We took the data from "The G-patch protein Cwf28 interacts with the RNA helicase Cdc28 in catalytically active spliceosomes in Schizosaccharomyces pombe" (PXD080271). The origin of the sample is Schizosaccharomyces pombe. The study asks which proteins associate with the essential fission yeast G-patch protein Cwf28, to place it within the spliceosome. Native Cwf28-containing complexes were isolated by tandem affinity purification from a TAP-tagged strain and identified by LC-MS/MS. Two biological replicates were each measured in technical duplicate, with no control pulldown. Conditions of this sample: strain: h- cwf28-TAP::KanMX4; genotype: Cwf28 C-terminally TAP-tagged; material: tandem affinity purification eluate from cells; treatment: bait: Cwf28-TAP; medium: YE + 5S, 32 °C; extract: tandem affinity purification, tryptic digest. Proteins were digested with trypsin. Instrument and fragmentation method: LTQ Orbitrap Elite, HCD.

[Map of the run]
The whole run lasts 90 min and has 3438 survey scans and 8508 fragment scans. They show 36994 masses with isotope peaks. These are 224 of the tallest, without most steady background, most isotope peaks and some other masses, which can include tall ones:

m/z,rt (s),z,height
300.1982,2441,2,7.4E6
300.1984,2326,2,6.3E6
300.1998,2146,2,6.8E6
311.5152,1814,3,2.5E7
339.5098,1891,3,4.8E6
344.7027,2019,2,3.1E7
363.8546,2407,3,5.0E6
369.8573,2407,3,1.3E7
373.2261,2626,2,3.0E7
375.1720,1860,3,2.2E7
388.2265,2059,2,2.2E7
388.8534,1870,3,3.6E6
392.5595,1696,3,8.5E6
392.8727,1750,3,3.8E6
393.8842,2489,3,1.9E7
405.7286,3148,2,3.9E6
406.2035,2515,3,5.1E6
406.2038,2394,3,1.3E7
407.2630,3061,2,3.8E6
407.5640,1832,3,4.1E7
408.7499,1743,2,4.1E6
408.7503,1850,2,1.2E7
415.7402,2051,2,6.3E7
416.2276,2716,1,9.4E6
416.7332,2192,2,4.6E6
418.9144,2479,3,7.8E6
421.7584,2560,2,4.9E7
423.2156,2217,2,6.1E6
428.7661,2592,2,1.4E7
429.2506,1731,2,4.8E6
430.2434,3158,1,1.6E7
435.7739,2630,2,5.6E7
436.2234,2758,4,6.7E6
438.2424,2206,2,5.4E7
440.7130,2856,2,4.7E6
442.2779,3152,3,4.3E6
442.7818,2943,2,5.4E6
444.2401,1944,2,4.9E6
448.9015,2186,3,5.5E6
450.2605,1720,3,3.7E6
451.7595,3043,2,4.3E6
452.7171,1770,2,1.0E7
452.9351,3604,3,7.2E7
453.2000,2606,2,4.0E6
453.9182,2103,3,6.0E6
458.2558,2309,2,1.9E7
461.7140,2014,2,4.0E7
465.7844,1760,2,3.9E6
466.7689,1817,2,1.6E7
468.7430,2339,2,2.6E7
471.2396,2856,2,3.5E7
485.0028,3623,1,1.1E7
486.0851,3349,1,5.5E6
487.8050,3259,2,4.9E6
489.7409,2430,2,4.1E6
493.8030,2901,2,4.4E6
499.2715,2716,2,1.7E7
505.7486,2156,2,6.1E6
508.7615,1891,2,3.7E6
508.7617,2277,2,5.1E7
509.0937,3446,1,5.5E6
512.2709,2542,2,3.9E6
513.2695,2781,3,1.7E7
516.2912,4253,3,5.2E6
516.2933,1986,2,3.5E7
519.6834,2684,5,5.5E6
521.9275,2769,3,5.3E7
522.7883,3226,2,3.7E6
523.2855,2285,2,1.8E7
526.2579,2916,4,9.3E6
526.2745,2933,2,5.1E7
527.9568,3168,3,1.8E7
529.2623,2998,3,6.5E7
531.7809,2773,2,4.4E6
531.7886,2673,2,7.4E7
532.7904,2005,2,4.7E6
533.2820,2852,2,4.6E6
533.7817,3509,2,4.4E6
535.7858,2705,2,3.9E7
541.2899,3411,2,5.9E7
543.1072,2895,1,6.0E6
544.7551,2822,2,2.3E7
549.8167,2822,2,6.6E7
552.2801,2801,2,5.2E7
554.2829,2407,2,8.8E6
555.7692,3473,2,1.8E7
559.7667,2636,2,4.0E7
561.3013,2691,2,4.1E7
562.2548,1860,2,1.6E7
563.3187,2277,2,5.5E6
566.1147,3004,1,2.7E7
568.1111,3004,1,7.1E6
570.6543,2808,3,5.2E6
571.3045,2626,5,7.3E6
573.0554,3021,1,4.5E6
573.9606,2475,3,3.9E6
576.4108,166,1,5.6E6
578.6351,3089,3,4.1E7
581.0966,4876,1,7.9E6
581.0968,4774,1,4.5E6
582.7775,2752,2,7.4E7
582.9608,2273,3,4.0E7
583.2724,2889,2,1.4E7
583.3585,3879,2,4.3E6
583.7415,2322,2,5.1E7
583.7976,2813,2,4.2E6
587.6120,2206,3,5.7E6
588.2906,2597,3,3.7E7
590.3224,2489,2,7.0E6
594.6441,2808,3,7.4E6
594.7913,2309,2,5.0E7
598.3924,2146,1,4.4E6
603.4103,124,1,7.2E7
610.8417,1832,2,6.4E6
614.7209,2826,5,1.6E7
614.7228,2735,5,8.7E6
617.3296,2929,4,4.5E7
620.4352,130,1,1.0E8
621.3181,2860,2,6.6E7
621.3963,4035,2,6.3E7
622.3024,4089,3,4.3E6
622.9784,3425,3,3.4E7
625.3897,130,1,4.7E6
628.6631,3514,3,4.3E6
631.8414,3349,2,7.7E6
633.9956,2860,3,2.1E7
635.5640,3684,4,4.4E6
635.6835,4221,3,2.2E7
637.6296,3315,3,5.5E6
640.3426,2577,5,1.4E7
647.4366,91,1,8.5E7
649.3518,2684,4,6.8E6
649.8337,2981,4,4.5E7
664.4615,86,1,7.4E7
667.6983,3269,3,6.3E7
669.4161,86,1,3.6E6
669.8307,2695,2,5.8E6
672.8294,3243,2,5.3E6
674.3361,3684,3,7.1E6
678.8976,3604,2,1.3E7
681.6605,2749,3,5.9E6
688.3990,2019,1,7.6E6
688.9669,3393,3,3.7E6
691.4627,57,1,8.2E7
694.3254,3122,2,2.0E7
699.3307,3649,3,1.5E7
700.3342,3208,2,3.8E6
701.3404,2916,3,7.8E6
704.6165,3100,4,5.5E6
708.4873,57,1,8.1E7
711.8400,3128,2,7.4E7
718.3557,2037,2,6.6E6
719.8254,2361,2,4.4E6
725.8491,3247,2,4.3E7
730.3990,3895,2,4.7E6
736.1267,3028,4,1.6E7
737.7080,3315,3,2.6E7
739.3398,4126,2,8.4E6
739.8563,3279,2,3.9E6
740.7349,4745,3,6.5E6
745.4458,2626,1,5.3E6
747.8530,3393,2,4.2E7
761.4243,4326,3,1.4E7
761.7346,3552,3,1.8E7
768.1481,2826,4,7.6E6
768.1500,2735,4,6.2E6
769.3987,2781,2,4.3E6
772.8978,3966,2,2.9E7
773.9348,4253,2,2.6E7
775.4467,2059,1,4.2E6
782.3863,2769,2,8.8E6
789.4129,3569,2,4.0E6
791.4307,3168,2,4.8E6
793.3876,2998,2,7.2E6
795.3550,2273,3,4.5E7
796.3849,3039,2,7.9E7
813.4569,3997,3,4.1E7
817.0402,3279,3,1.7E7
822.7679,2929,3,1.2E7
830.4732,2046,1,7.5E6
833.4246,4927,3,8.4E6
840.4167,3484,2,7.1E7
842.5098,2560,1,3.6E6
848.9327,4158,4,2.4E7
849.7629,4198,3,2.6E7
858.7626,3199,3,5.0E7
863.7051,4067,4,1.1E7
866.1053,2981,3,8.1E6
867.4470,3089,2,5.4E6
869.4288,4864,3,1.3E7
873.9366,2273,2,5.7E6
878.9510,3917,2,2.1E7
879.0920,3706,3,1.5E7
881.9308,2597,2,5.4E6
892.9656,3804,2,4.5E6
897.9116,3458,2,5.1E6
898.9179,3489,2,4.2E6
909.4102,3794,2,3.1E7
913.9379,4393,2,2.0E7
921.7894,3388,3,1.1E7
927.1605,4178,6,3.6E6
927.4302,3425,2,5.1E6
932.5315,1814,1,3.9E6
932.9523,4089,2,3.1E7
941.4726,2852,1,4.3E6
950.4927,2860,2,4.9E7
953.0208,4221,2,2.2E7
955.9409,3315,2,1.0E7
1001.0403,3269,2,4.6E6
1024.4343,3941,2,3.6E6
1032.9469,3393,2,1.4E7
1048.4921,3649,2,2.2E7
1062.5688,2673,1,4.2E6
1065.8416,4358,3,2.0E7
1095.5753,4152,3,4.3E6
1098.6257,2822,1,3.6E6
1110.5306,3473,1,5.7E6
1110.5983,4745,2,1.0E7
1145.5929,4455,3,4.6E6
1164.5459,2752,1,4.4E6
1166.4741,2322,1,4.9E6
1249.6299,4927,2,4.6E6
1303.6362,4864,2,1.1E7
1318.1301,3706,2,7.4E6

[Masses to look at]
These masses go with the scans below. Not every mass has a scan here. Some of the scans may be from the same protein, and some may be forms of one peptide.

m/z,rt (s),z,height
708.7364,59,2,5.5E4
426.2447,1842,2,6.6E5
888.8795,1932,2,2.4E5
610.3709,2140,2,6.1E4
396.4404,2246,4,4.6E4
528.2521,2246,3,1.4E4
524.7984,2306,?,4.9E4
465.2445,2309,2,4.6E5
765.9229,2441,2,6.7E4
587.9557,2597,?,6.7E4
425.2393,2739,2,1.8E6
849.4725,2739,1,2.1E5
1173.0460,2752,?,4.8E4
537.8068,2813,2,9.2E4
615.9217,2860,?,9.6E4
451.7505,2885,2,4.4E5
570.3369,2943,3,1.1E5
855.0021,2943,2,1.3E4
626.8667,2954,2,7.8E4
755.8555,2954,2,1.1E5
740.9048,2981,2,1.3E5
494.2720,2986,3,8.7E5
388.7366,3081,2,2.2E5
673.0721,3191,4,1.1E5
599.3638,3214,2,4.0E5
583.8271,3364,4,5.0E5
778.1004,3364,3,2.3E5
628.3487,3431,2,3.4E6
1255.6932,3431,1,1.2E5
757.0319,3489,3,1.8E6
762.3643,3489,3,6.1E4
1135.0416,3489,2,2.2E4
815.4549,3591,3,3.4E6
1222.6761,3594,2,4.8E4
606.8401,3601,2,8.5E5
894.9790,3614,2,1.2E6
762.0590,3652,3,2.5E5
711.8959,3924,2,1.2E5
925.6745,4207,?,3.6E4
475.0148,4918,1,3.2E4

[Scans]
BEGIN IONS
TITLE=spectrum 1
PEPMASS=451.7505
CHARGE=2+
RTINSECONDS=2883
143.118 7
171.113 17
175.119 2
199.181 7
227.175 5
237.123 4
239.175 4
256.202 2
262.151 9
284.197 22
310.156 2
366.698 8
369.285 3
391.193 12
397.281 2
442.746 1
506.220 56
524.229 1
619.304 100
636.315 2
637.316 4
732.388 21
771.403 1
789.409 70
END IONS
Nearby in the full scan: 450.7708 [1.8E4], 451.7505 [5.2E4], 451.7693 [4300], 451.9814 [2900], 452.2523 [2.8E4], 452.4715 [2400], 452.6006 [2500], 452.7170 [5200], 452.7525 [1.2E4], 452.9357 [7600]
Assigned peaks:
- a2, 143.118
- b2, 171.113
- y1, 175.119
- internal IL-28, 199.181
- internal IL, 227.175
- a3, 256.202
- y2, 262.151
- b3, 284.197
- y5(2+), 310.156
- y6(2+), 366.698
- a4, 369.285
- y3, 391.193
- b4, 397.281
- precursor-18(2+), 442.746
- y4, 506.220
- y5, 619.304
- y6, 732.388
- y7-18, 771.403
- y7, 789.409
What it could be:
* LGILDESR: almost certain, 99%
From: Small ribosomal subunit protein uS4B (rps902, O59675)

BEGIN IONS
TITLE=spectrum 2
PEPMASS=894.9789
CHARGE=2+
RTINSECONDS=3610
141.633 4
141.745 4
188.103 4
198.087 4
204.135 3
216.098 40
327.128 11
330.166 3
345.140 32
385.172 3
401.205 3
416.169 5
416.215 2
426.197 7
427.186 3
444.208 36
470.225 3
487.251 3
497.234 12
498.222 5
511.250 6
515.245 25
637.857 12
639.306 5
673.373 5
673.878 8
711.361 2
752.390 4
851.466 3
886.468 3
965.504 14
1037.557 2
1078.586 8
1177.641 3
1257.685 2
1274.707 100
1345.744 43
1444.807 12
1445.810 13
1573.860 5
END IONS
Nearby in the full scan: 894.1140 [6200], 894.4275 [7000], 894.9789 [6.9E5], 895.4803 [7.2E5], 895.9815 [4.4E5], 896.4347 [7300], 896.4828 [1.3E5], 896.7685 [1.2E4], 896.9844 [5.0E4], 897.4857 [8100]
Assigned peaks:
- a2, 188.103
- b2-18, 198.087
- y2, 204.135
- b2, 216.098
- b3-18, 327.128
- internal TEV, 330.166
- b3, 345.140
- internal TEVA, 401.205
- a4, 416.215
- b4-18, 426.197
- b4-17, 427.186
- b4, 444.208
- a5, 487.251
- b5-18, 497.234
- b5-17, 498.222
- y5, 511.250
- b5, 515.245
- y12(2+), 637.857
- y6, 639.306
- y13(2+), 673.373
- b7, 711.361
- y7, 752.390
- y8, 851.466
- precursor-17(2+), 886.468
- y9, 965.504
- b10, 1037.557
- y10, 1078.586
- y11, 1177.641
- y12-17, 1257.685
- y12, 1274.707
- y13, 1345.744
- y14, 1444.807
- y14 13C, 1445.810
- y15, 1573.860
What it could be:
* NTEVAPVINVLQSGYGK: almost certain, 99%
From: Large ribosomal subunit protein uL15A (rpl2802, P36585) (or a close relative)

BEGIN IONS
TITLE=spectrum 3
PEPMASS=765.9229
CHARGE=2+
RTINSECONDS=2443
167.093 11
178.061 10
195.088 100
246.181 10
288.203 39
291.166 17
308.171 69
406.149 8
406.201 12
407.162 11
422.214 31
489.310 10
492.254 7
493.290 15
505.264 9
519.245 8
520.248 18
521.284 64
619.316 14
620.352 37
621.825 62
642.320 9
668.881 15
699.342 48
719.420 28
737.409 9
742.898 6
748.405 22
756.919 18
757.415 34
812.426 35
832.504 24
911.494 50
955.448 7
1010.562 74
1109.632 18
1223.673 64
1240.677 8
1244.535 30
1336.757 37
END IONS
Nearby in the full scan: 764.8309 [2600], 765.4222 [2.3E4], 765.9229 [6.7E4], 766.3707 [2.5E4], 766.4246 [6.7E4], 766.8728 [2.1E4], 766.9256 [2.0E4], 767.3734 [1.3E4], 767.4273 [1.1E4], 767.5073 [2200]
Assigned peaks:
- a2, 167.093
- b2, 195.088
- y3, 291.166
- b3, 308.171
- b4, 422.214
- a5, 493.290
- y5, 505.264
- b5, 521.284
- b6, 620.352
- y6, 642.320
- y13(2+), 668.881
- y7, 699.342
- b7, 719.420
- y14(2+), 737.409
- precursor-18(2+), 756.919
- precursor-17(2+), 757.415
- y8, 812.426
- b8, 832.504
- y9, 911.494
- y10, 1010.562
- y11, 1109.632
- y12, 1223.673
- b12, 1240.677
- y13, 1336.757
What it could be:
* GHINVVVIGHVDSGK: almost certain, 99%
From: Elongation factor 1-alpha-A (tef101, P0CT53) (or a close relative)

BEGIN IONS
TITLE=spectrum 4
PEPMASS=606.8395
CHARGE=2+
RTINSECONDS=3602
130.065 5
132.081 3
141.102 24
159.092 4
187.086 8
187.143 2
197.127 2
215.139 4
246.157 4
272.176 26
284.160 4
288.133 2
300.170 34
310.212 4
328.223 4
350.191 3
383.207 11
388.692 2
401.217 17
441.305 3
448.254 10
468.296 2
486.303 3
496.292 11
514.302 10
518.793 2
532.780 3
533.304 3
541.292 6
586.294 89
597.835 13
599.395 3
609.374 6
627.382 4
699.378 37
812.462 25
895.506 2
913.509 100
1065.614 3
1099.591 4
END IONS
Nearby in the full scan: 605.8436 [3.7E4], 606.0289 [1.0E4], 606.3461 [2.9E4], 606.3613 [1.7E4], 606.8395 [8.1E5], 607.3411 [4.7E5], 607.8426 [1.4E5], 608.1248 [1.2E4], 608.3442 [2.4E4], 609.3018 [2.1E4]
Assigned peaks:
- imm(W), 159.092
- internal TL-28, 187.143
- internal TL-18, 197.127
- internal TL, 215.139
- y2, 246.157
- a2, 272.176
- internal WT, 288.133
- b2, 300.170
- internal TLL-18, 310.212
- internal TLL, 328.223
- y6(2+), 350.191
- b3-18, 383.207
- b3, 401.217
- y8-18(2+), 448.254
- a4, 486.303
- b4-18, 496.292
- b4, 514.302
- y9-18(2+), 541.292
- y5, 586.294
- precursor-18(2+), 597.835
- a5, 599.395
- b5-18, 609.374
- b5, 627.382
- y6, 699.378
- y7, 812.462
- y8-18, 895.506
- y8, 913.509
- y9, 1099.591
What it could be:
* LWTLLPNEAR: almost certain, 99%
From: Large ribosomal subunit protein uL15A (rpl2802, P36585)

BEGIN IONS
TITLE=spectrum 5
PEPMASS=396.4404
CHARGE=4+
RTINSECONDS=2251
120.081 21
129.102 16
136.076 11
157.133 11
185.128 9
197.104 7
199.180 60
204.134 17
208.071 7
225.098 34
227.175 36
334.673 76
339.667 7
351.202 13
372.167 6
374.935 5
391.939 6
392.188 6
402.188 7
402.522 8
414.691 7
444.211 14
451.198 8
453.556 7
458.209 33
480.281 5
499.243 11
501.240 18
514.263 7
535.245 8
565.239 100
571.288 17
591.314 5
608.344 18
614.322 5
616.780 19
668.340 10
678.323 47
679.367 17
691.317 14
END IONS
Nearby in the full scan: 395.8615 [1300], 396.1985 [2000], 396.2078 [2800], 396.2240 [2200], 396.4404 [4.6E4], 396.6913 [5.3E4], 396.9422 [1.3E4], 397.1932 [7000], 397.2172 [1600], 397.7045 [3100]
Assigned peaks:
- imm(F), 120.081
- y1-18, 129.102
- imm(Y), 136.076
- a2, 197.104
- y2, 204.134
- b2, 225.098
- y6(2+), 334.673
- y3, 351.202
- b3, 372.167
- precursor-18(4+), 391.939
- precursor-17(4+), 392.188
- y11(3+), 453.556
- b7(2+), 458.209
- y12(3+), 499.243
- y4, 514.263
- b9(2+), 535.245
- y5, 571.288
- b10(2+), 616.780
- y6, 668.340
What it could be:
* SHFDKYHPGYFGK: almost certain, 99%
From: Large ribosomal subunit protein uL15A (rpl2802, P36585) (or a close relative)

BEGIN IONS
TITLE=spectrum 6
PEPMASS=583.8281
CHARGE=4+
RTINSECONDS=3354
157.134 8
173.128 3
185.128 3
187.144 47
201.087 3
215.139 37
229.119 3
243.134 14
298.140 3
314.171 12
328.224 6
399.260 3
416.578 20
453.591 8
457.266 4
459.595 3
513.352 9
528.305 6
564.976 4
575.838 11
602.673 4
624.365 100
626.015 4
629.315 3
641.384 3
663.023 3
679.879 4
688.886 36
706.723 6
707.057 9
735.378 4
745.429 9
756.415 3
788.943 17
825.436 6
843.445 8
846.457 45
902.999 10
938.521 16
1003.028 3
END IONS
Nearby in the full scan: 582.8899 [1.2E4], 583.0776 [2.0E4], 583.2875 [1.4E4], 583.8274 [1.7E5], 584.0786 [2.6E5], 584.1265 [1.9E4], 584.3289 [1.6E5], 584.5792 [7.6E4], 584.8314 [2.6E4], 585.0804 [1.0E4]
Assigned peaks:
- internal AI-28, 157.134
- internal AI, 185.128
- a2, 187.144
- internal EA, 201.087
- b2, 215.139
- internal ID, 229.119
- internal LE, 243.134
- internal LEA, 314.171
- b3, 328.224
- y11(3+), 416.578
- b4, 457.266
- y12(3+), 459.595
- y4, 513.352
- b5, 528.305
- y10(2+), 575.838
- y11(2+), 624.365
- y17(3+), 626.015
- b6, 641.384
- y12-18(2+), 679.879
- y12(2+), 688.886
- y19(3+), 706.723
- y19(3+) 13C, 707.057
- y13(2+), 745.429
- b7, 756.415
- y14(2+), 788.943
- b8-18, 825.436
- b8, 843.445
- y15(2+), 846.457
- y16(2+), 902.999
- y17(2+), 938.521
What it could be:
* TLLEAIDSIEPPARPTDKPLR: almost certain, 99%
From: Elongation factor 1-alpha-A (tef101, P0CT53) (or a close relative)

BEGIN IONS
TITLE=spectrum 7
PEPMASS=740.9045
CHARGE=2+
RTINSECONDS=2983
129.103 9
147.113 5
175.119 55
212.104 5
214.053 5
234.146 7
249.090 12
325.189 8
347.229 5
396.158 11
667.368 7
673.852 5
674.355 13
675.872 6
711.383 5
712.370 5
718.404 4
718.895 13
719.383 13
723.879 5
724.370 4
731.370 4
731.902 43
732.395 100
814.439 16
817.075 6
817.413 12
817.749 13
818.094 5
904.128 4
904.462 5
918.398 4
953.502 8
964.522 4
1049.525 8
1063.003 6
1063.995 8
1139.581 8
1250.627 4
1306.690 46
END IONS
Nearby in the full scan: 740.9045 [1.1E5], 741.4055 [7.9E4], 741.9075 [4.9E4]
Assigned peaks:
- y1, 175.119
- b2, 212.104
- b3, 325.189
- b5, 667.368
- precursor-18(2+), 731.902
- precursor-17(2+), 732.395
- y7, 814.439
- y8-17, 953.502
- b8, 964.522
- y9-17, 1139.581
- b11, 1306.690
What it could be:
* NPLWRPTVNLDR: highly likely, 90%
From: Large ribosomal subunit protein uL15A (rpl2802, P36585) (or a close relative)

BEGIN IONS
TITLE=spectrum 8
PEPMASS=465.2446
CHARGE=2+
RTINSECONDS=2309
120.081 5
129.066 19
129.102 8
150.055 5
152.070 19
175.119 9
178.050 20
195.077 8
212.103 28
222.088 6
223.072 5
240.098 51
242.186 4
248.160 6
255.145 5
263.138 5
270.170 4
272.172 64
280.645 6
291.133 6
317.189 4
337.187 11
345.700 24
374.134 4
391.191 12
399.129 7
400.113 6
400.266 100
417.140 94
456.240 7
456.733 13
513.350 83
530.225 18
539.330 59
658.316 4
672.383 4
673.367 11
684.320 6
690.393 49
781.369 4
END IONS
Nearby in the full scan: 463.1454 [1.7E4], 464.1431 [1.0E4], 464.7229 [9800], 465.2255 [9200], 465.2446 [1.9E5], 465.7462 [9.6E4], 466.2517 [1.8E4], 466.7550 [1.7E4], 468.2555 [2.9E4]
Assigned peaks: nothing assigned
What it could be: no confident match

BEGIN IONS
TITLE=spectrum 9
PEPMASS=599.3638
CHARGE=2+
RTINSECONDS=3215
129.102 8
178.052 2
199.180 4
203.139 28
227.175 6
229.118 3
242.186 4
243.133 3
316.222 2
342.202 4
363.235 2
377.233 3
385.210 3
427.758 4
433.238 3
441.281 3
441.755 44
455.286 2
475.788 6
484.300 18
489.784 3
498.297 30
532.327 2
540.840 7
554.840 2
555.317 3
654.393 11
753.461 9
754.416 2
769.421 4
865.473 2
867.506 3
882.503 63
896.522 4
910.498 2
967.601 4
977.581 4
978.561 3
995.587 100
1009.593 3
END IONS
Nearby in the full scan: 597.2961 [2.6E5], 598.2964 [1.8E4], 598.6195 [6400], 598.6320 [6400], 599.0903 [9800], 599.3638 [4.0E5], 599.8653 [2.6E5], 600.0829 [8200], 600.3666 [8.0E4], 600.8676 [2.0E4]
Assigned peaks:
- internal LI-28, 199.180
- y2, 203.139
- internal LI, 227.175
- internal VE, 229.118
- b2, 242.186
- internal EL, 243.133
- y3, 316.222
- internal VEL, 342.202
- b8(2+), 377.233
- internal GVVE, 385.210
- b9-17(2+), 433.238
- b4, 441.281
- b9(2+), 441.755
- internal VELI, 455.286
- b10-17(2+), 489.784
- b5, 498.297
- b11(2+), 554.840
- b7, 654.393
- b8, 753.461
- b9-17, 865.473
- b9, 882.503
- b10-18, 977.581
- b10-17, 978.561
- b10, 995.587
What it could be:
* IKQAGGVVELIA: almost certain, 99%
From: Large ribosomal subunit protein uL15A (rpl2802, P36585) (or a close relative)

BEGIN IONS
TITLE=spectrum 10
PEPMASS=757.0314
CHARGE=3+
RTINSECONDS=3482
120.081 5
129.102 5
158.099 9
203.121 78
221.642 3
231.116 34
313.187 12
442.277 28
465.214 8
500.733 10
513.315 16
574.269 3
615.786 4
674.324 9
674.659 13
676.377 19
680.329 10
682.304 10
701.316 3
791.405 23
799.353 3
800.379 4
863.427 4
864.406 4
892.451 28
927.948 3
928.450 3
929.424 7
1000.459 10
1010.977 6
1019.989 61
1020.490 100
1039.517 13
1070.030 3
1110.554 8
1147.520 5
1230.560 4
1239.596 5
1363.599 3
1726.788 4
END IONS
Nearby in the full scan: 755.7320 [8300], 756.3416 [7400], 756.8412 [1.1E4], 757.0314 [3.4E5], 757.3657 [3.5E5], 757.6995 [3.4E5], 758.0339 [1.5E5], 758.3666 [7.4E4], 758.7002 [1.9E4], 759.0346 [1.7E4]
Assigned peaks:
- imm(F), 120.081
- a2, 203.121
- y4(2+), 221.642
- b2, 231.116
- internal PSK, 313.187
- y4, 442.277
- y5, 513.315
- b11(2+), 615.786
- y6, 676.377
- y18(3+), 680.329
- y7, 791.405
- y8, 892.451
- y16(2+), 927.948
- y16(2+) 13C, 928.450
- y18(2+), 1019.989
- y18(2+) 13C, 1020.490
- y9, 1039.517
- y10, 1110.554
- b11, 1230.560
- y11, 1239.596
- y15, 1726.788
What it could be:
* MVPSKPMC[Carbamidomethyl]VEAFTDYAPLGR: almost certain, 98%
From: Elongation factor 1-alpha-A (tef101, P0CT53) (or a close relative)

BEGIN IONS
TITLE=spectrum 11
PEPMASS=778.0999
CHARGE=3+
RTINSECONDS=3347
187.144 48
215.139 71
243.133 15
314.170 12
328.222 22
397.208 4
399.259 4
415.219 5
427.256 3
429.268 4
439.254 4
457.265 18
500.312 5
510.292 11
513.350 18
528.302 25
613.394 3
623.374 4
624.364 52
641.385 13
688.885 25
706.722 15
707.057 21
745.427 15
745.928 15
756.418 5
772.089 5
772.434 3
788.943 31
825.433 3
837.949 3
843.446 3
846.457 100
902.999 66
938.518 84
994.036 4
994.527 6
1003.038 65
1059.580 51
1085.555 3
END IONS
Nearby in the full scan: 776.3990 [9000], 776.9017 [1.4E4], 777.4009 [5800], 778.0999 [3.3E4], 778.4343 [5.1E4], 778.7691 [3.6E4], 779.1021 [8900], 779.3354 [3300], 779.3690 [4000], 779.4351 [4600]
The same neutral mass as scan 6, at another charge and at about the same time. The peaks in common include that scan's y11(2+), y12(2+), y13(2+), y14(2+), y15(2+), y16(2+), y17(2+) and y19(3+).
Assigned peaks:
- a2, 187.144
- b2, 215.139
- internal LE, 243.133
- internal LEA, 314.170
- b3, 328.222
- internal LLEA, 427.256
- a4, 429.268
- b4-18, 439.254
- b4, 457.265
- b5-18, 510.292
- y4, 513.350
- b5, 528.302
- a6, 613.394
- b6-18, 623.374
- y11(2+), 624.364
- b6, 641.385
- y12(2+), 688.885
- y19(3+), 706.722
- y19(3+) 13C, 707.057
- y13(2+), 745.427
- y13(2+) 13C, 745.928
- b7, 756.418
- precursor-18(3+), 772.089
- y14(2+), 788.943
- b8-18, 825.433
- y15-17(2+), 837.949
- b8, 843.446
- y15(2+), 846.457
- y16(2+), 902.999
- y17(2+), 938.518
- y18-18(2+), 994.036
- y18-17(2+), 994.527
- y18(2+), 1003.038
- y19(2+), 1059.580
What it could be:
* TLLEAIDSIEPPARPTDKPLR: almost certain, 99%
From: Elongation factor 1-alpha-A (tef101, P0CT53) (or a close relative)

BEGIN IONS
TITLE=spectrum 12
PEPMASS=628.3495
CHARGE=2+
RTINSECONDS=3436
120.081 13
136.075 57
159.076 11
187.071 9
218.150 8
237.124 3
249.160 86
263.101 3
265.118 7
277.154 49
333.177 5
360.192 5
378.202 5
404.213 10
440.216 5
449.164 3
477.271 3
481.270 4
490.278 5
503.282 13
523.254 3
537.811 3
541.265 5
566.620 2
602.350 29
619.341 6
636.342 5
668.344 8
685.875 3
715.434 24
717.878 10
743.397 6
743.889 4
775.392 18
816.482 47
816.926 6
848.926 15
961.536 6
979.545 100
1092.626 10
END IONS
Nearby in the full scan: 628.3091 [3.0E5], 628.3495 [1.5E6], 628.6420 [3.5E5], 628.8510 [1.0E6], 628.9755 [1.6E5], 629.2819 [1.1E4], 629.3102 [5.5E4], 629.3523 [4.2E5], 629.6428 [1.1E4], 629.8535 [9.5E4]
Assigned peaks:
- imm(Y), 136.075
- internal AD-28, 159.076
- internal AD, 187.071
- y2, 218.150
- internal YT-28, 237.124
- a2, 249.160
- internal YT, 265.118
- b2, 277.154
- y3, 333.177
- internal LYT-18, 360.192
- internal LYT, 378.202
- y4, 404.213
- b3, 440.216
- internal YTLV, 477.271
- y9-18(2+), 481.270
- y9(2+), 490.278
- y5, 503.282
- b4-18, 523.254
- y10-18(2+), 537.811
- b4, 541.265
- y6, 602.350
- precursor-18(2+), 619.341
- b5-18, 636.342
- y7, 715.434
- y8, 816.482
- y9-18, 961.536
- y9, 979.545
- y10, 1092.626
What it could be:
* YLYTLVVADAK: almost certain, 99%
From: Large ribosomal subunit protein eL38B (rpl3802, Q09900) (or a close relative)

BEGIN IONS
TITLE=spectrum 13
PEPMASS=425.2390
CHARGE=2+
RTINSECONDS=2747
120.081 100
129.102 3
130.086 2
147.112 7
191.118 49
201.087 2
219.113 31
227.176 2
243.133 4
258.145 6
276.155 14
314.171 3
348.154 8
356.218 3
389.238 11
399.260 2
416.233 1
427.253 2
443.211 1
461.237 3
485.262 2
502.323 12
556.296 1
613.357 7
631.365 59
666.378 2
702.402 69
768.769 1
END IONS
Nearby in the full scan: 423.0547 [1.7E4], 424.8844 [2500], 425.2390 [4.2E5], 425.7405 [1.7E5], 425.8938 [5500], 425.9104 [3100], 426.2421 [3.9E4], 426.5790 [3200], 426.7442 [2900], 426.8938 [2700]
Assigned peaks:
- imm(F), 120.081
- y1-18, 129.102
- y1-17, 130.086
- y1, 147.112
- a2, 191.118
- internal AE, 201.087
- b2, 219.113
- internal LI, 227.176
- internal EL, 243.133
- y2-18, 258.145
- y2, 276.155
- internal AEL, 314.171
- b3, 348.154
- internal ELI, 356.218
- y3, 389.238
- precursor-18(2+), 416.233
- internal AELI, 427.253
- b4, 461.237
- internal ELIE, 485.262
- y4, 502.323
- y5-18, 613.357
- y5, 631.365
- y6, 702.402
What it could be:
* FAELIEK: almost certain, 99%
From: Elongation factor 1-alpha-A (tef101, P0CT53) (or a close relative)

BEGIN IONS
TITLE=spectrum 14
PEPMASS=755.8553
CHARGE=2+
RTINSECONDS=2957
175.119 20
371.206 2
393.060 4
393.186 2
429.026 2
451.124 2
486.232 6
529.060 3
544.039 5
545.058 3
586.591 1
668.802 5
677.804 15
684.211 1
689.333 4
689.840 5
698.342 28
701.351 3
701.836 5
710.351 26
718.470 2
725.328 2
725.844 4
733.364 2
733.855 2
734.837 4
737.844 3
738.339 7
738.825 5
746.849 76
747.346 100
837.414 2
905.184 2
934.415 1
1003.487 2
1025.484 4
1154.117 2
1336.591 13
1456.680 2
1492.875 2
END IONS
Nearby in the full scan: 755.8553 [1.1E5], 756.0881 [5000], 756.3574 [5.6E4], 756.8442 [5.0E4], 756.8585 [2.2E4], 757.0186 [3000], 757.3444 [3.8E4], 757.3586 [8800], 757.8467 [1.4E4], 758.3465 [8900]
Assigned peaks: nothing assigned
What it could be: unidentified

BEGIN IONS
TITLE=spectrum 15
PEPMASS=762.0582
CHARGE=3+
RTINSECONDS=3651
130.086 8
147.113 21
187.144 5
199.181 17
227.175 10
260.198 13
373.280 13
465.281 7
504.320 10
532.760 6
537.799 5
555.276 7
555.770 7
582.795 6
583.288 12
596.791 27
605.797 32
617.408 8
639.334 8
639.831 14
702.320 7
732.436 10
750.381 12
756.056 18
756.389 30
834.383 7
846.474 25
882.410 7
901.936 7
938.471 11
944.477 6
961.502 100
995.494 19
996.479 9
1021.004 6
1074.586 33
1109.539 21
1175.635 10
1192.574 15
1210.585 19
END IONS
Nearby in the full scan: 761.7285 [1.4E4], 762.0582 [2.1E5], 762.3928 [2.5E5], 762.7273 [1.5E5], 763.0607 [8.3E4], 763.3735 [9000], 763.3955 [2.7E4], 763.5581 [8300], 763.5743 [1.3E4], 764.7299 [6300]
Assigned peaks:
- y1-17, 130.086
- y1, 147.113
- y11(2+), 537.799
- b10-18(2+), 596.791
- b10(2+), 605.797
- precursor-18(3+), 756.056
- precursor-17(3+), 756.389
- y10-17, 944.477
- y10, 961.502
- y11, 1074.586
- b10-18, 1192.574
- b10, 1210.585
What it could be:
* MATFARMKLC[Carbamidomethyl]LSGSSQAIPSK: about even, 40%
From: Aconitase-ribosomal protein bL21m fusion protein (aco2, Q9P7D4), if the peptide is right

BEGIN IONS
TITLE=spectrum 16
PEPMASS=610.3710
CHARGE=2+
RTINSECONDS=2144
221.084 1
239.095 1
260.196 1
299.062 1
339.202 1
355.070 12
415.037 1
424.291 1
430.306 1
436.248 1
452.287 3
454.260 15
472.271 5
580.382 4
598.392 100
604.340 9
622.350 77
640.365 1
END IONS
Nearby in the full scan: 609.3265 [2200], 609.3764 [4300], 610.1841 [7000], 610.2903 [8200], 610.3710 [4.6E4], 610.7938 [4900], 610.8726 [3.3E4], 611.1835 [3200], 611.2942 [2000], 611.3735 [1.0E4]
Assigned peaks: nothing assigned
What it could be: no confident match

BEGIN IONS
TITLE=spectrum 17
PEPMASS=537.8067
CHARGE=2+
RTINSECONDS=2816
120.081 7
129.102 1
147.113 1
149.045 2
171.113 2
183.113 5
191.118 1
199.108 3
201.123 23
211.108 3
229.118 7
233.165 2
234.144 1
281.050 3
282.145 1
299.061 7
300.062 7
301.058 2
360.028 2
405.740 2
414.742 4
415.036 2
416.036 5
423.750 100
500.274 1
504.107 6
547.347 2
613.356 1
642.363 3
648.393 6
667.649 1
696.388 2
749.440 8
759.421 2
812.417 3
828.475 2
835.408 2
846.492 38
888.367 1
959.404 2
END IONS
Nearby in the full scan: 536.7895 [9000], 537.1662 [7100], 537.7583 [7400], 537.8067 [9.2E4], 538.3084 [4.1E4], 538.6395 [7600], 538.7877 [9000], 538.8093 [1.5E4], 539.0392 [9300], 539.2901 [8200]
Assigned peaks:
- y1-18, 129.102
- y1, 147.113
- internal PT-28, 171.113
- internal PT, 199.108
- a2, 201.123
- b2-18, 211.108
- b2, 229.118
- y2, 234.144
- y8-18(2+), 414.742
- y8(2+), 423.750
- internal PTTSL, 500.274
- y5, 547.347
- internal PTTSLL, 613.356
- y6, 648.393
- y7, 749.440
- y8-18, 828.475
- y8, 846.492
What it could be:
* EVPTTSLLSK: almost certain, 99%
From: Uncharacterized protein C19C7.04c (SPBC19C7.04c, O60153)

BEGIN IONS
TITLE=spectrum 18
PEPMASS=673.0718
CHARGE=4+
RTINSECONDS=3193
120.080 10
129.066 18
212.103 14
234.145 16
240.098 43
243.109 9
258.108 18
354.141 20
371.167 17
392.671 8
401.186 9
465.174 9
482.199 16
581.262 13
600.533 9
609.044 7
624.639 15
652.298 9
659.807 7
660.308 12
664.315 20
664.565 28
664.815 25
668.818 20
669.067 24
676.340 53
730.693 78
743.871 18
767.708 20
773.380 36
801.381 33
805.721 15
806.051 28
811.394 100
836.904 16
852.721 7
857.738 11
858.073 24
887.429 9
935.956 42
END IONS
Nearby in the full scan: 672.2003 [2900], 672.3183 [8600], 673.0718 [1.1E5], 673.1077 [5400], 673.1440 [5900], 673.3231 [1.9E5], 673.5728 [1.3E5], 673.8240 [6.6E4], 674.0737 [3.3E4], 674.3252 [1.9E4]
Assigned peaks:
- imm(F), 120.080
- y2, 234.145
- b2-18, 240.098
- internal QN, 243.109
- b2, 258.108
- b3-18, 354.141
- internal QNQ, 371.167
- b6-18(2+), 401.186
- b4-18, 482.199
- y5, 581.262
- y6, 652.298
- precursor-17(4+), 668.818
- precursor-17(4+) 13C, 669.067
- y18(3+), 676.340
- y19(3+), 730.693
- y13(2+), 743.871
- y20(3+), 773.380
- y14(2+), 801.381
- y21(3+), 811.394
- y15(2+), 836.904
- y16(2+), 887.429
- y17(2+), 935.956
What it could be:
* EQNQYRPTADSFRPLSFASMESK: almost certain, 99%
From: Uncharacterized protein C19C7.04c (SPBC19C7.04c, O60153)

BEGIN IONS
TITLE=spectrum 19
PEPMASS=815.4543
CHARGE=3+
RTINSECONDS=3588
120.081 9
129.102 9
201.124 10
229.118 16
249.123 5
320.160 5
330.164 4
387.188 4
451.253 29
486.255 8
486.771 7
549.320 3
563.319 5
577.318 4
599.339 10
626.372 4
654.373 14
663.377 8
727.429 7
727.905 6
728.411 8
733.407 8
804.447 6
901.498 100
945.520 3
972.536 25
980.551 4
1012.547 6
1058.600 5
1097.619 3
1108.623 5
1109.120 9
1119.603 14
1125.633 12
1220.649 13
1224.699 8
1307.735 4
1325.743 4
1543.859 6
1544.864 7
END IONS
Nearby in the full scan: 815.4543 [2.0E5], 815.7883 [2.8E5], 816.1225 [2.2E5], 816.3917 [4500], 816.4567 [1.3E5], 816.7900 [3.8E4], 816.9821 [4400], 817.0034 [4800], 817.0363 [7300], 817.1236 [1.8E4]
Assigned peaks:
- imm(F), 120.081
- y1-18, 129.102
- a2, 201.124
- b2, 229.118
- internal TF, 249.123
- internal TFA, 320.160
- b3, 330.164
- b4, 387.188
- y9(2+), 451.253
- b5, 486.255
- y10(2+), 486.771
- b11(2+), 563.319
- y5, 577.318
- b6, 599.339
- b13-18(2+), 654.373
- b13(2+), 663.377
- b7, 727.429
- b14-18(2+), 727.905
- b14-18(2+) 13C, 728.411
- y7, 733.407
- y8, 804.447
- y9, 901.498
- y10, 972.536
- b10, 1012.547
- y22(2+), 1108.623
- y22(2+) 13C, 1109.120
- y11, 1119.603
- b11, 1125.633
- y12, 1220.649
- b12, 1224.699
- b13-18, 1307.735
- b13, 1325.743
- b15, 1543.859
- b15 13C, 1544.864
What it could be:
* VETGVIKPGMIVTFAPAGVTTEVK: almost certain, 99%
From: Elongation factor 1-alpha-A (tef101, P0CT53) (or a close relative)

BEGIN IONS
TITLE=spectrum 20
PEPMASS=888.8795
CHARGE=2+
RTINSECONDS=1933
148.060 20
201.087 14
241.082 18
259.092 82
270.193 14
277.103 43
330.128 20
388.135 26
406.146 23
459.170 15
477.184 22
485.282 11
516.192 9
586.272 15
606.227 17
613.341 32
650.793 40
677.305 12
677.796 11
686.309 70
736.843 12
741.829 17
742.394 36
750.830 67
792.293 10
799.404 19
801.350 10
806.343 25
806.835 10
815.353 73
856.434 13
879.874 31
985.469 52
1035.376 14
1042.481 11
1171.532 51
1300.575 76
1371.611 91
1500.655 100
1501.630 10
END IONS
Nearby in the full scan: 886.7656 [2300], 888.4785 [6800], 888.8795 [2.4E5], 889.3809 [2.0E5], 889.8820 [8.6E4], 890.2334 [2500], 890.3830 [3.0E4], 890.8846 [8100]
Assigned peaks:
- y1, 148.060
- internal EA, 201.087
- y2-18, 259.092
- b2, 270.193
- y2, 277.103
- internal EEA, 330.128
- y3-18, 388.135
- y3, 406.146
- y4-18, 459.170
- y4, 477.184
- b4, 485.282
- b11(2+), 586.272
- y5, 606.227
- b5, 613.341
- b12(2+), 650.793
- b13-18(2+), 677.305
- b13-17(2+), 677.796
- b13(2+), 686.309
- b14-18(2+), 741.829
- b14(2+), 750.830
- y7, 792.293
- b7, 799.404
- b15-18(2+), 806.343
- b15-17(2+), 806.835
- b15(2+), 815.353
- b8, 856.434
- precursor-18(2+), 879.874
- b9, 985.469
- y10, 1035.376
- b10, 1042.481
- b11, 1171.532
- b12, 1300.575
- b13, 1371.611
- b14, 1500.655
What it could be:
* LRSQQEGGEGEEAEEE: almost certain, 99%
From: Small ribosomal subunit protein uS4B (rps902, O59675)

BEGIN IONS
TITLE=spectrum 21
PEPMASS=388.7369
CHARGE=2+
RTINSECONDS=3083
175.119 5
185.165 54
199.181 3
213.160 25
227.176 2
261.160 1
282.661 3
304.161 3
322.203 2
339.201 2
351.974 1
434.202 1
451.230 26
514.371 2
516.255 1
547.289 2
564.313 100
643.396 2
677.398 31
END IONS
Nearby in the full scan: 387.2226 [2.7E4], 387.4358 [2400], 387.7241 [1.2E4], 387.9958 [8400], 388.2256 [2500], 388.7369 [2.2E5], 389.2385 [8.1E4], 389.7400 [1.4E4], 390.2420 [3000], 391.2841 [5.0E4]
Assigned peaks:
- a2, 185.165
- b2, 213.160
- y2, 261.160
- y5(2+), 282.661
- y6(2+), 339.201
- y5-17, 547.289
- y5, 564.313
- y6, 677.398
What it could be:
* VLFGVNK: highly likely, 90%
From: Uncharacterized mitochondrial carrier C227.03c (SPAC227.03c, Q9UTD6)

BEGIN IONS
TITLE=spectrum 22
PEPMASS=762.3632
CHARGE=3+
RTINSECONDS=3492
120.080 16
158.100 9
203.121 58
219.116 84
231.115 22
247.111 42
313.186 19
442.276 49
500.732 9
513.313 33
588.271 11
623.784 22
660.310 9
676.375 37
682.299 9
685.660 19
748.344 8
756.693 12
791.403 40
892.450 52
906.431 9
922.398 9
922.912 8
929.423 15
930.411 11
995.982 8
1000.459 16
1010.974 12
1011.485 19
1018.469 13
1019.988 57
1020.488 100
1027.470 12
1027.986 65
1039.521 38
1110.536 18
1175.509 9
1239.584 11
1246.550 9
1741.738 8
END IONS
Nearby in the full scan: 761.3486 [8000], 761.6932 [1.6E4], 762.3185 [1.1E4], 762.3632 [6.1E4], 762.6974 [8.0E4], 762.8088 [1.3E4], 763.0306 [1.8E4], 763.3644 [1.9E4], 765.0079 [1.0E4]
Relative to scan 10, this peptide measures about 16.00 Da heavier. Shared peaks include that scan's b2, y4, y5, y6, y7, y8, y9 and y11. Moved by the same mass, divided by the ion's charge: scan 10's b11 to 1246.550, b11(2+) to 623.784, y18(2+) to 1027.986, y18(3+) to 685.660.
Assigned peaks:
- imm(F), 120.080
- a2, 203.121
- b2, 231.115
- internal PSK, 313.186
- y4, 442.276
- y5, 513.313
- b10(2+), 588.271
- b11(2+), 623.784
- y6, 676.375
- y18(3+), 685.660
- precursor-17(3+), 756.693
- y7, 791.403
- y8, 892.450
- b16(2+), 922.398
- y18-64(2+), 995.982
- b18-18(2+), 1018.469
- b18(2+), 1027.470
- y18(2+), 1027.986
- y9, 1039.521
- b10, 1175.509
- y11, 1239.584
- b11, 1246.550
What it could be:
* MVPSKPM[Oxidation]C[Carbamidomethyl]VEAFTDYAPLGR: about even, 55%
* M[Oxidation]VPSKPMC[Carbamidomethyl]VEAFTDYAPLGR: about even, 40%
The fragments leave the site open.
From: Elongation factor 1-alpha-A (tef101, P0CT53) (or a close relative)

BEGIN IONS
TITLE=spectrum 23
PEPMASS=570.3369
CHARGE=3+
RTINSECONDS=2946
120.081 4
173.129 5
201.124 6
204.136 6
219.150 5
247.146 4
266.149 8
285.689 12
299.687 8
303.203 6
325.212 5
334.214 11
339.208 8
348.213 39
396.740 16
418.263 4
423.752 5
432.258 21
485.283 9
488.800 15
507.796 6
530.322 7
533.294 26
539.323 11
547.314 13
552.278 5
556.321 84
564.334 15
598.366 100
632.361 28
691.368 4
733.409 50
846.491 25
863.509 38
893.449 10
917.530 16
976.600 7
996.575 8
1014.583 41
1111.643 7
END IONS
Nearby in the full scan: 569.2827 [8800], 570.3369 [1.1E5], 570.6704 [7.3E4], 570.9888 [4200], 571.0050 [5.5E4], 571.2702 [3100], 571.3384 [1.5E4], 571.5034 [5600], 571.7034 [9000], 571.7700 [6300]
Assigned peaks:
- internal SL-28, 173.129
- internal SL, 201.124
- y2, 204.136
- internal PPA, 266.149
- b5(2+), 299.687
- y3, 303.203
- b6-18(2+), 339.208
- b6(2+), 348.213
- b7(2+), 396.740
- y8(2+), 423.752
- b8(2+), 432.258
- b4, 485.283
- b9(2+), 488.800
- y10(2+), 507.796
- b10-18(2+), 530.322
- y5, 533.294
- b10(2+), 539.323
- y11-18(2+), 547.314
- y11(2+), 556.321
- precursor-18(3+), 564.334
- b5, 598.366
- y6, 632.361
- y7, 733.409
- y8, 846.491
- b8, 863.509
- y9, 917.530
- b9, 976.600
- y10-18, 996.575
- y10, 1014.583
- y11, 1111.643
What it could be:
* LRQSLPPALTVTEVGK: almost certain, 99%
From: Large ribosomal subunit protein eL38B (rpl3802, Q09900)

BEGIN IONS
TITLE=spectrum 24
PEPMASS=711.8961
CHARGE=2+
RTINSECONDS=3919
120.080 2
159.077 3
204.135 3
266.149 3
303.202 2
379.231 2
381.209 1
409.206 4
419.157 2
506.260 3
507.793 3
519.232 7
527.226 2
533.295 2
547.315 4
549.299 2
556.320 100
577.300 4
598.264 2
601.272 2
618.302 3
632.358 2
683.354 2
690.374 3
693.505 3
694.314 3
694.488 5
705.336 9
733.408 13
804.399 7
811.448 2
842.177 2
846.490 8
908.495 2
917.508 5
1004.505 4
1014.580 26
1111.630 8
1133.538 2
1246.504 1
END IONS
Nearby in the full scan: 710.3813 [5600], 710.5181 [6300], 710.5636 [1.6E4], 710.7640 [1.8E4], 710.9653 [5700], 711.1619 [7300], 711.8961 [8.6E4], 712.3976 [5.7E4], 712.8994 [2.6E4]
Compared with scan 23, this peptide measures about 286.21 Da lighter. Shared peaks include that scan's y5, y6, y7, y8, y10, y10(2+), y11 and y11(2+). Moved by the same mass: that scan's b8 to 577.300 (b6 here), b9 to 690.374 (b7 here).
Assigned peaks:
- y2, 204.135
- internal PPA, 266.149
- y3, 303.202
- internal LPPA, 379.231
- a4, 381.209
- b4, 409.206
- b5, 506.260
- y10(2+), 507.793
- y5, 533.295
- y11-18(2+), 547.315
- a6, 549.299
- y11(2+), 556.320
- b6, 577.300
- y6, 632.358
- b7, 690.374
- y7, 733.408
- y8, 846.490
- y10, 1014.580
- y11, 1111.630
What it could be:
* [Gln->pyro-Glu]-QSLPPALTVTEVGK: almost certain, 99%
From: Large ribosomal subunit protein eL38B (rpl3802, Q09900)

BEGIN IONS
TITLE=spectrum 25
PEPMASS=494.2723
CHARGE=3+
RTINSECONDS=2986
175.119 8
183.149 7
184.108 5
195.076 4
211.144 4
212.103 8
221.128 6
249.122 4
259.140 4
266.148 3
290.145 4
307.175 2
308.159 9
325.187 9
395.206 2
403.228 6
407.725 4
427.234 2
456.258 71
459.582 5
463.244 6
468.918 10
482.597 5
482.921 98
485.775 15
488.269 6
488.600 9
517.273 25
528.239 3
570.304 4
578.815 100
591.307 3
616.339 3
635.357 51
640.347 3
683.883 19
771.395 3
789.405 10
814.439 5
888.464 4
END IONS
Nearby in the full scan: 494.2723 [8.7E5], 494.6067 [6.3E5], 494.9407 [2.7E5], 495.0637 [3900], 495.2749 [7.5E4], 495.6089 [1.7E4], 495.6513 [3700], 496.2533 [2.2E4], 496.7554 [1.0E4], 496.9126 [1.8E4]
The same neutral mass as scan 7, at another charge and at about the same time. Recurring here: that scan's b2, b3, y1 and y7.
Assigned peaks:
- y1, 175.119
- internal PL-28, 183.149
- a2, 184.108
- b2-17, 195.076
- internal PL, 211.144
- b2, 212.103
- y4(2+), 259.140
- y2, 290.145
- b3-18, 307.175
- b3-17, 308.159
- b3, 325.187
- y3, 403.228
- y7(2+), 407.725
- y11(3+), 456.258
- y8(2+), 485.775
- precursor-18(3+), 488.269
- precursor-17(3+), 488.600
- y4, 517.273
- y9-17(2+), 570.304
- y9(2+), 578.815
- y5, 616.339
- y10(2+), 635.357
- y11(2+), 683.883
- y7, 814.439
What it could be:
* NPLWRPTVNLDR: almost certain, 99%
From: Large ribosomal subunit protein uL15A (rpl2802, P36585) (or a close relative)

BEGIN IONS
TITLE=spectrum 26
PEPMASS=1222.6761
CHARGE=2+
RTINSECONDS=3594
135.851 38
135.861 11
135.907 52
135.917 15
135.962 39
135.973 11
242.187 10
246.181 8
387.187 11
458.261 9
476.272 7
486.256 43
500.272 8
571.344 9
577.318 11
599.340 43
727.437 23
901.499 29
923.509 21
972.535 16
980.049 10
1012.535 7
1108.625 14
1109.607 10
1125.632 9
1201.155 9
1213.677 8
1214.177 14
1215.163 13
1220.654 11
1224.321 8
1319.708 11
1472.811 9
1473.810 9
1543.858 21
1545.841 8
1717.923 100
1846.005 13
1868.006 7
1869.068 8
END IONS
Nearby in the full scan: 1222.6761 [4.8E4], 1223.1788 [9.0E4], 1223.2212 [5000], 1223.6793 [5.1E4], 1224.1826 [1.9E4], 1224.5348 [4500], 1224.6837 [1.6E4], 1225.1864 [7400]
The same neutral mass as scan 19, at another charge and at about the same time. Shared peaks include that scan's b10, b11, b15, y5, y9, y10, y12 and y22(2+).
Assigned peaks:
- internal IK, 242.187
- y2, 246.181
- b4, 387.187
- y4-18, 458.261
- y4, 476.272
- b5, 486.256
- a6, 571.344
- y5, 577.318
- b6, 599.340
- b7, 727.437
- y9, 901.499
- y18(2+), 923.509
- y10, 972.535
- y19(2+), 980.049
- b10, 1012.535
- y22(2+), 1108.625
- b11, 1125.632
- precursor-18(2+), 1213.677
- precursor-17(2+), 1214.177
- y12, 1220.654
- y13, 1319.708
- b14, 1472.811
- b14 13C, 1473.810
- b15, 1543.858
- y15-18, 1545.841
- y17, 1717.923
- y18, 1846.005
- b19, 1868.006
What it could be:
* VETGVIKPGMIVTFAPAGVTTEVK: almost certain, 99%
From: Elongation factor 1-alpha-A (tef101, P0CT53) (or a close relative)

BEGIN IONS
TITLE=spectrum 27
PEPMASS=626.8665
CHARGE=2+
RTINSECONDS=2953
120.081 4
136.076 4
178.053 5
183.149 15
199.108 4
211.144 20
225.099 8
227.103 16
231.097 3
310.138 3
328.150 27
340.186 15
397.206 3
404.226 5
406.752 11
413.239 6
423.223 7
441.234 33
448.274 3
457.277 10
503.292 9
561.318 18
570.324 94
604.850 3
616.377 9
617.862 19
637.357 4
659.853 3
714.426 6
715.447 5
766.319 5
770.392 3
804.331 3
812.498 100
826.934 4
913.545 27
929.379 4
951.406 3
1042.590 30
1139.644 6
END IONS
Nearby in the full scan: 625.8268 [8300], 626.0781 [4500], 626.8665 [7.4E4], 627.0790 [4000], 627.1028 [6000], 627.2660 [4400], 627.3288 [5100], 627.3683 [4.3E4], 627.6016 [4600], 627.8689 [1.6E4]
Assigned peaks:
- a2, 183.149
- internal TP, 199.108
- b2, 211.144
- internal PE, 227.103
- internal ET, 231.097
- internal PET-18, 310.138
- internal PET, 328.150
- b3, 340.186
- y3, 404.226
- y7(2+), 406.752
- a4, 413.239
- b4-18, 423.223
- b4, 441.234
- y8-18(2+), 448.274
- y8(2+), 457.277
- y4, 503.292
- y10-18(2+), 561.318
- y10(2+), 570.324
- y5, 616.377
- precursor-18(2+), 617.862
- b6, 637.357
- y6, 715.447
- y7, 812.498
- y8, 913.545
- y9, 1042.590
- y10, 1139.644
What it could be:
* LPETPVIVQTR: almost certain, 99%
From: Large ribosomal subunit protein uL15A (rpl2802, P36585)

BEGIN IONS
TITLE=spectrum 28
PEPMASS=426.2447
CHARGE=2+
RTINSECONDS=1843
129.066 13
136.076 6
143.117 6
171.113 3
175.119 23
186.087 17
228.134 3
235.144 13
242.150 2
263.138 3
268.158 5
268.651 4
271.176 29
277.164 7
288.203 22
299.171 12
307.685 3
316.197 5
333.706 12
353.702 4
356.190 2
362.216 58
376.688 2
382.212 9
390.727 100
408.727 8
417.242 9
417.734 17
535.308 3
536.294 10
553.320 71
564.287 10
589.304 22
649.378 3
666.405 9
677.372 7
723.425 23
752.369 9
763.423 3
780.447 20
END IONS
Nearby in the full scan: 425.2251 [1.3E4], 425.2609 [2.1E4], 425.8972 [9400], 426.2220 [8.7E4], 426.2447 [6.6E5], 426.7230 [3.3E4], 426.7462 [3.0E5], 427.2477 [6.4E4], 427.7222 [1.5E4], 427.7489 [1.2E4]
Assigned peaks:
- b2, 129.066
- internal GL-28, 143.117
- internal GL, 171.113
- y1, 175.119
- b3, 186.087
- internal GGL, 228.134
- internal LQ, 242.150
- y4-17(2+), 268.651
- y2-17, 271.176
- y4(2+), 277.164
- y2, 288.203
- b4, 299.171
- y5(2+), 333.706
- y6-17(2+), 353.702
- internal GGLQ, 356.190
- y6(2+), 362.216
- y7-17(2+), 382.212
- y7(2+), 390.727
- precursor-18(2+), 417.242
- precursor-17(2+), 417.734
- y4-18, 535.308
- y4-17, 536.294
- y4, 553.320
- b6, 564.287
- y5-17, 649.378
- y5, 666.405
- b7, 677.372
- y6, 723.425
- y7-17, 763.423
- y7, 780.447
What it could be:
* AGGLQHLR: almost certain, 99%
From: Large ribosomal subunit protein uL15A (rpl2802, P36585) (or a close relative)

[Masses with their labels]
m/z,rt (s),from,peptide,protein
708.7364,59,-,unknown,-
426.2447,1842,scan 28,AGGLQHLR,rpl2802 (or a close relative)
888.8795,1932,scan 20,LRSQQEGGEGEEAEEE,rps902
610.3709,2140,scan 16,unknown,-
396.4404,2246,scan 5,SHFDKYHPGYFGK,rpl2802 (or a close relative)
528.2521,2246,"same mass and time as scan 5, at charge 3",SHFDKYHPGYFGK,rpl2802 (or a close relative)
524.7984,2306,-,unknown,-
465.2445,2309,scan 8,unknown,-
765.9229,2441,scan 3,GHINVVVIGHVDSGK,tef101 (or a close relative)
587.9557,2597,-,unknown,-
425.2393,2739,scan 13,FAELIEK,tef101 (or a close relative)
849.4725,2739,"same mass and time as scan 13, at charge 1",FAELIEK,tef101 (or a close relative)
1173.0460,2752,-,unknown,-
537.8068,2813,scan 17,EVPTTSLLSK,SPBC19C7.04c
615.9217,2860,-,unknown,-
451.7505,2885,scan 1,LGILDESR,rps902
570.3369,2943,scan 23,LRQSLPPALTVTEVGK,rpl3802
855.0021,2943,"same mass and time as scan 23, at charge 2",LRQSLPPALTVTEVGK,rpl3802
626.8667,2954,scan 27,LPETPVIVQTR,rpl2802
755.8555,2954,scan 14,unknown,-
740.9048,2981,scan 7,NPLWRPTVNLDR,rpl2802 (or a close relative)
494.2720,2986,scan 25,NPLWRPTVNLDR,rpl2802 (or a close relative)
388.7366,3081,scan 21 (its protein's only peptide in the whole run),VLFGVNK,SPAC227.03c (rests on one peptide)
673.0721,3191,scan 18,EQNQYRPTADSFRPLSFASMESK,SPBC19C7.04c
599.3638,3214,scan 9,IKQAGGVVELIA,rpl2802 (or a close relative)
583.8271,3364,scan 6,TLLEAIDSIEPPARPTDKPLR,tef101 (or a close relative)
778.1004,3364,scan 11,TLLEAIDSIEPPARPTDKPLR,tef101 (or a close relative)
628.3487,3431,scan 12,YLYTLVVADAK,rpl3802 (or a close relative)
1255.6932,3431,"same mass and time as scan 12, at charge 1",YLYTLVVADAK,rpl3802 (or a close relative)
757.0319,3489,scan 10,MVPSKPMC[Carbamidomethyl]VEAFTDYAPLGR,tef101 (or a close relative)
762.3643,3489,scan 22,MVPSKPM[Oxidation]C[Carbamidomethyl]VEAFTDYAPLGR (site uncertain),tef101 (or a close relative)
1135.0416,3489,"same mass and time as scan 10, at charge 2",MVPSKPMC[Carbamidomethyl]VEAFTDYAPLGR,tef101 (or a close relative)
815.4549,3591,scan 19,VETGVIKPGMIVTFAPAGVTTEVK,tef101 (or a close relative)
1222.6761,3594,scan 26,VETGVIKPGMIVTFAPAGVTTEVK,tef101 (or a close relative)
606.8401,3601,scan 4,LWTLLPNEAR,rpl2802
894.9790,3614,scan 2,NTEVAPVINVLQSGYGK,rpl2802 (or a close relative)
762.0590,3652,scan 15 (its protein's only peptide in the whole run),MATFARMKLC[Carbamidomethyl]LSGSSQAIPSK (only a guess),"aco2, if the peptide is right (rests on one peptide)"
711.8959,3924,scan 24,[Gln->pyro-Glu]-QSLPPALTVTEVGK,rpl3802
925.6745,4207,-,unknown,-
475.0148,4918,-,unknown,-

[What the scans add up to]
- Scans 1 and 20: 2 peptides of Small ribosomal subunit protein uS4B (rps902, O59675). These scans cover residues 83-90 and 177-192 of its 192 residues.
- Scans 2, 4, 5, 7, 9, 25, 27 and 28: 7 peptides of Large ribosomal subunit protein uL15A (rpl2802, P36585). These scans cover residues 35-55, 66-87, 94-110, 117-127 and 137-148 of its 148 residues. 5 of the peptides could also come from a close relative.
- Scans 3, 6, 10, 11, 13, 19, 22 and 26: 5 peptides of Elongation factor 1-alpha-A (tef101, P0CT53). These scans cover residues 6-20, 225-245, 265-288, 370-376 and 402-421 of its 460 residues. Each could also come from a close relative.
- Scans 12, 23 and 24: 3 peptides of Large ribosomal subunit protein eL38B (rpl3802, Q09900). These scans cover residues 42-52 and 57-72 of its 74 residues. 1 of the peptides could also come from a close relative.
- Scans 17 and 18: 2 peptides of Uncharacterized protein C19C7.04c (SPBC19C7.04c, O60153). These scans cover residues 27-36 and 83-105 of its 124 residues.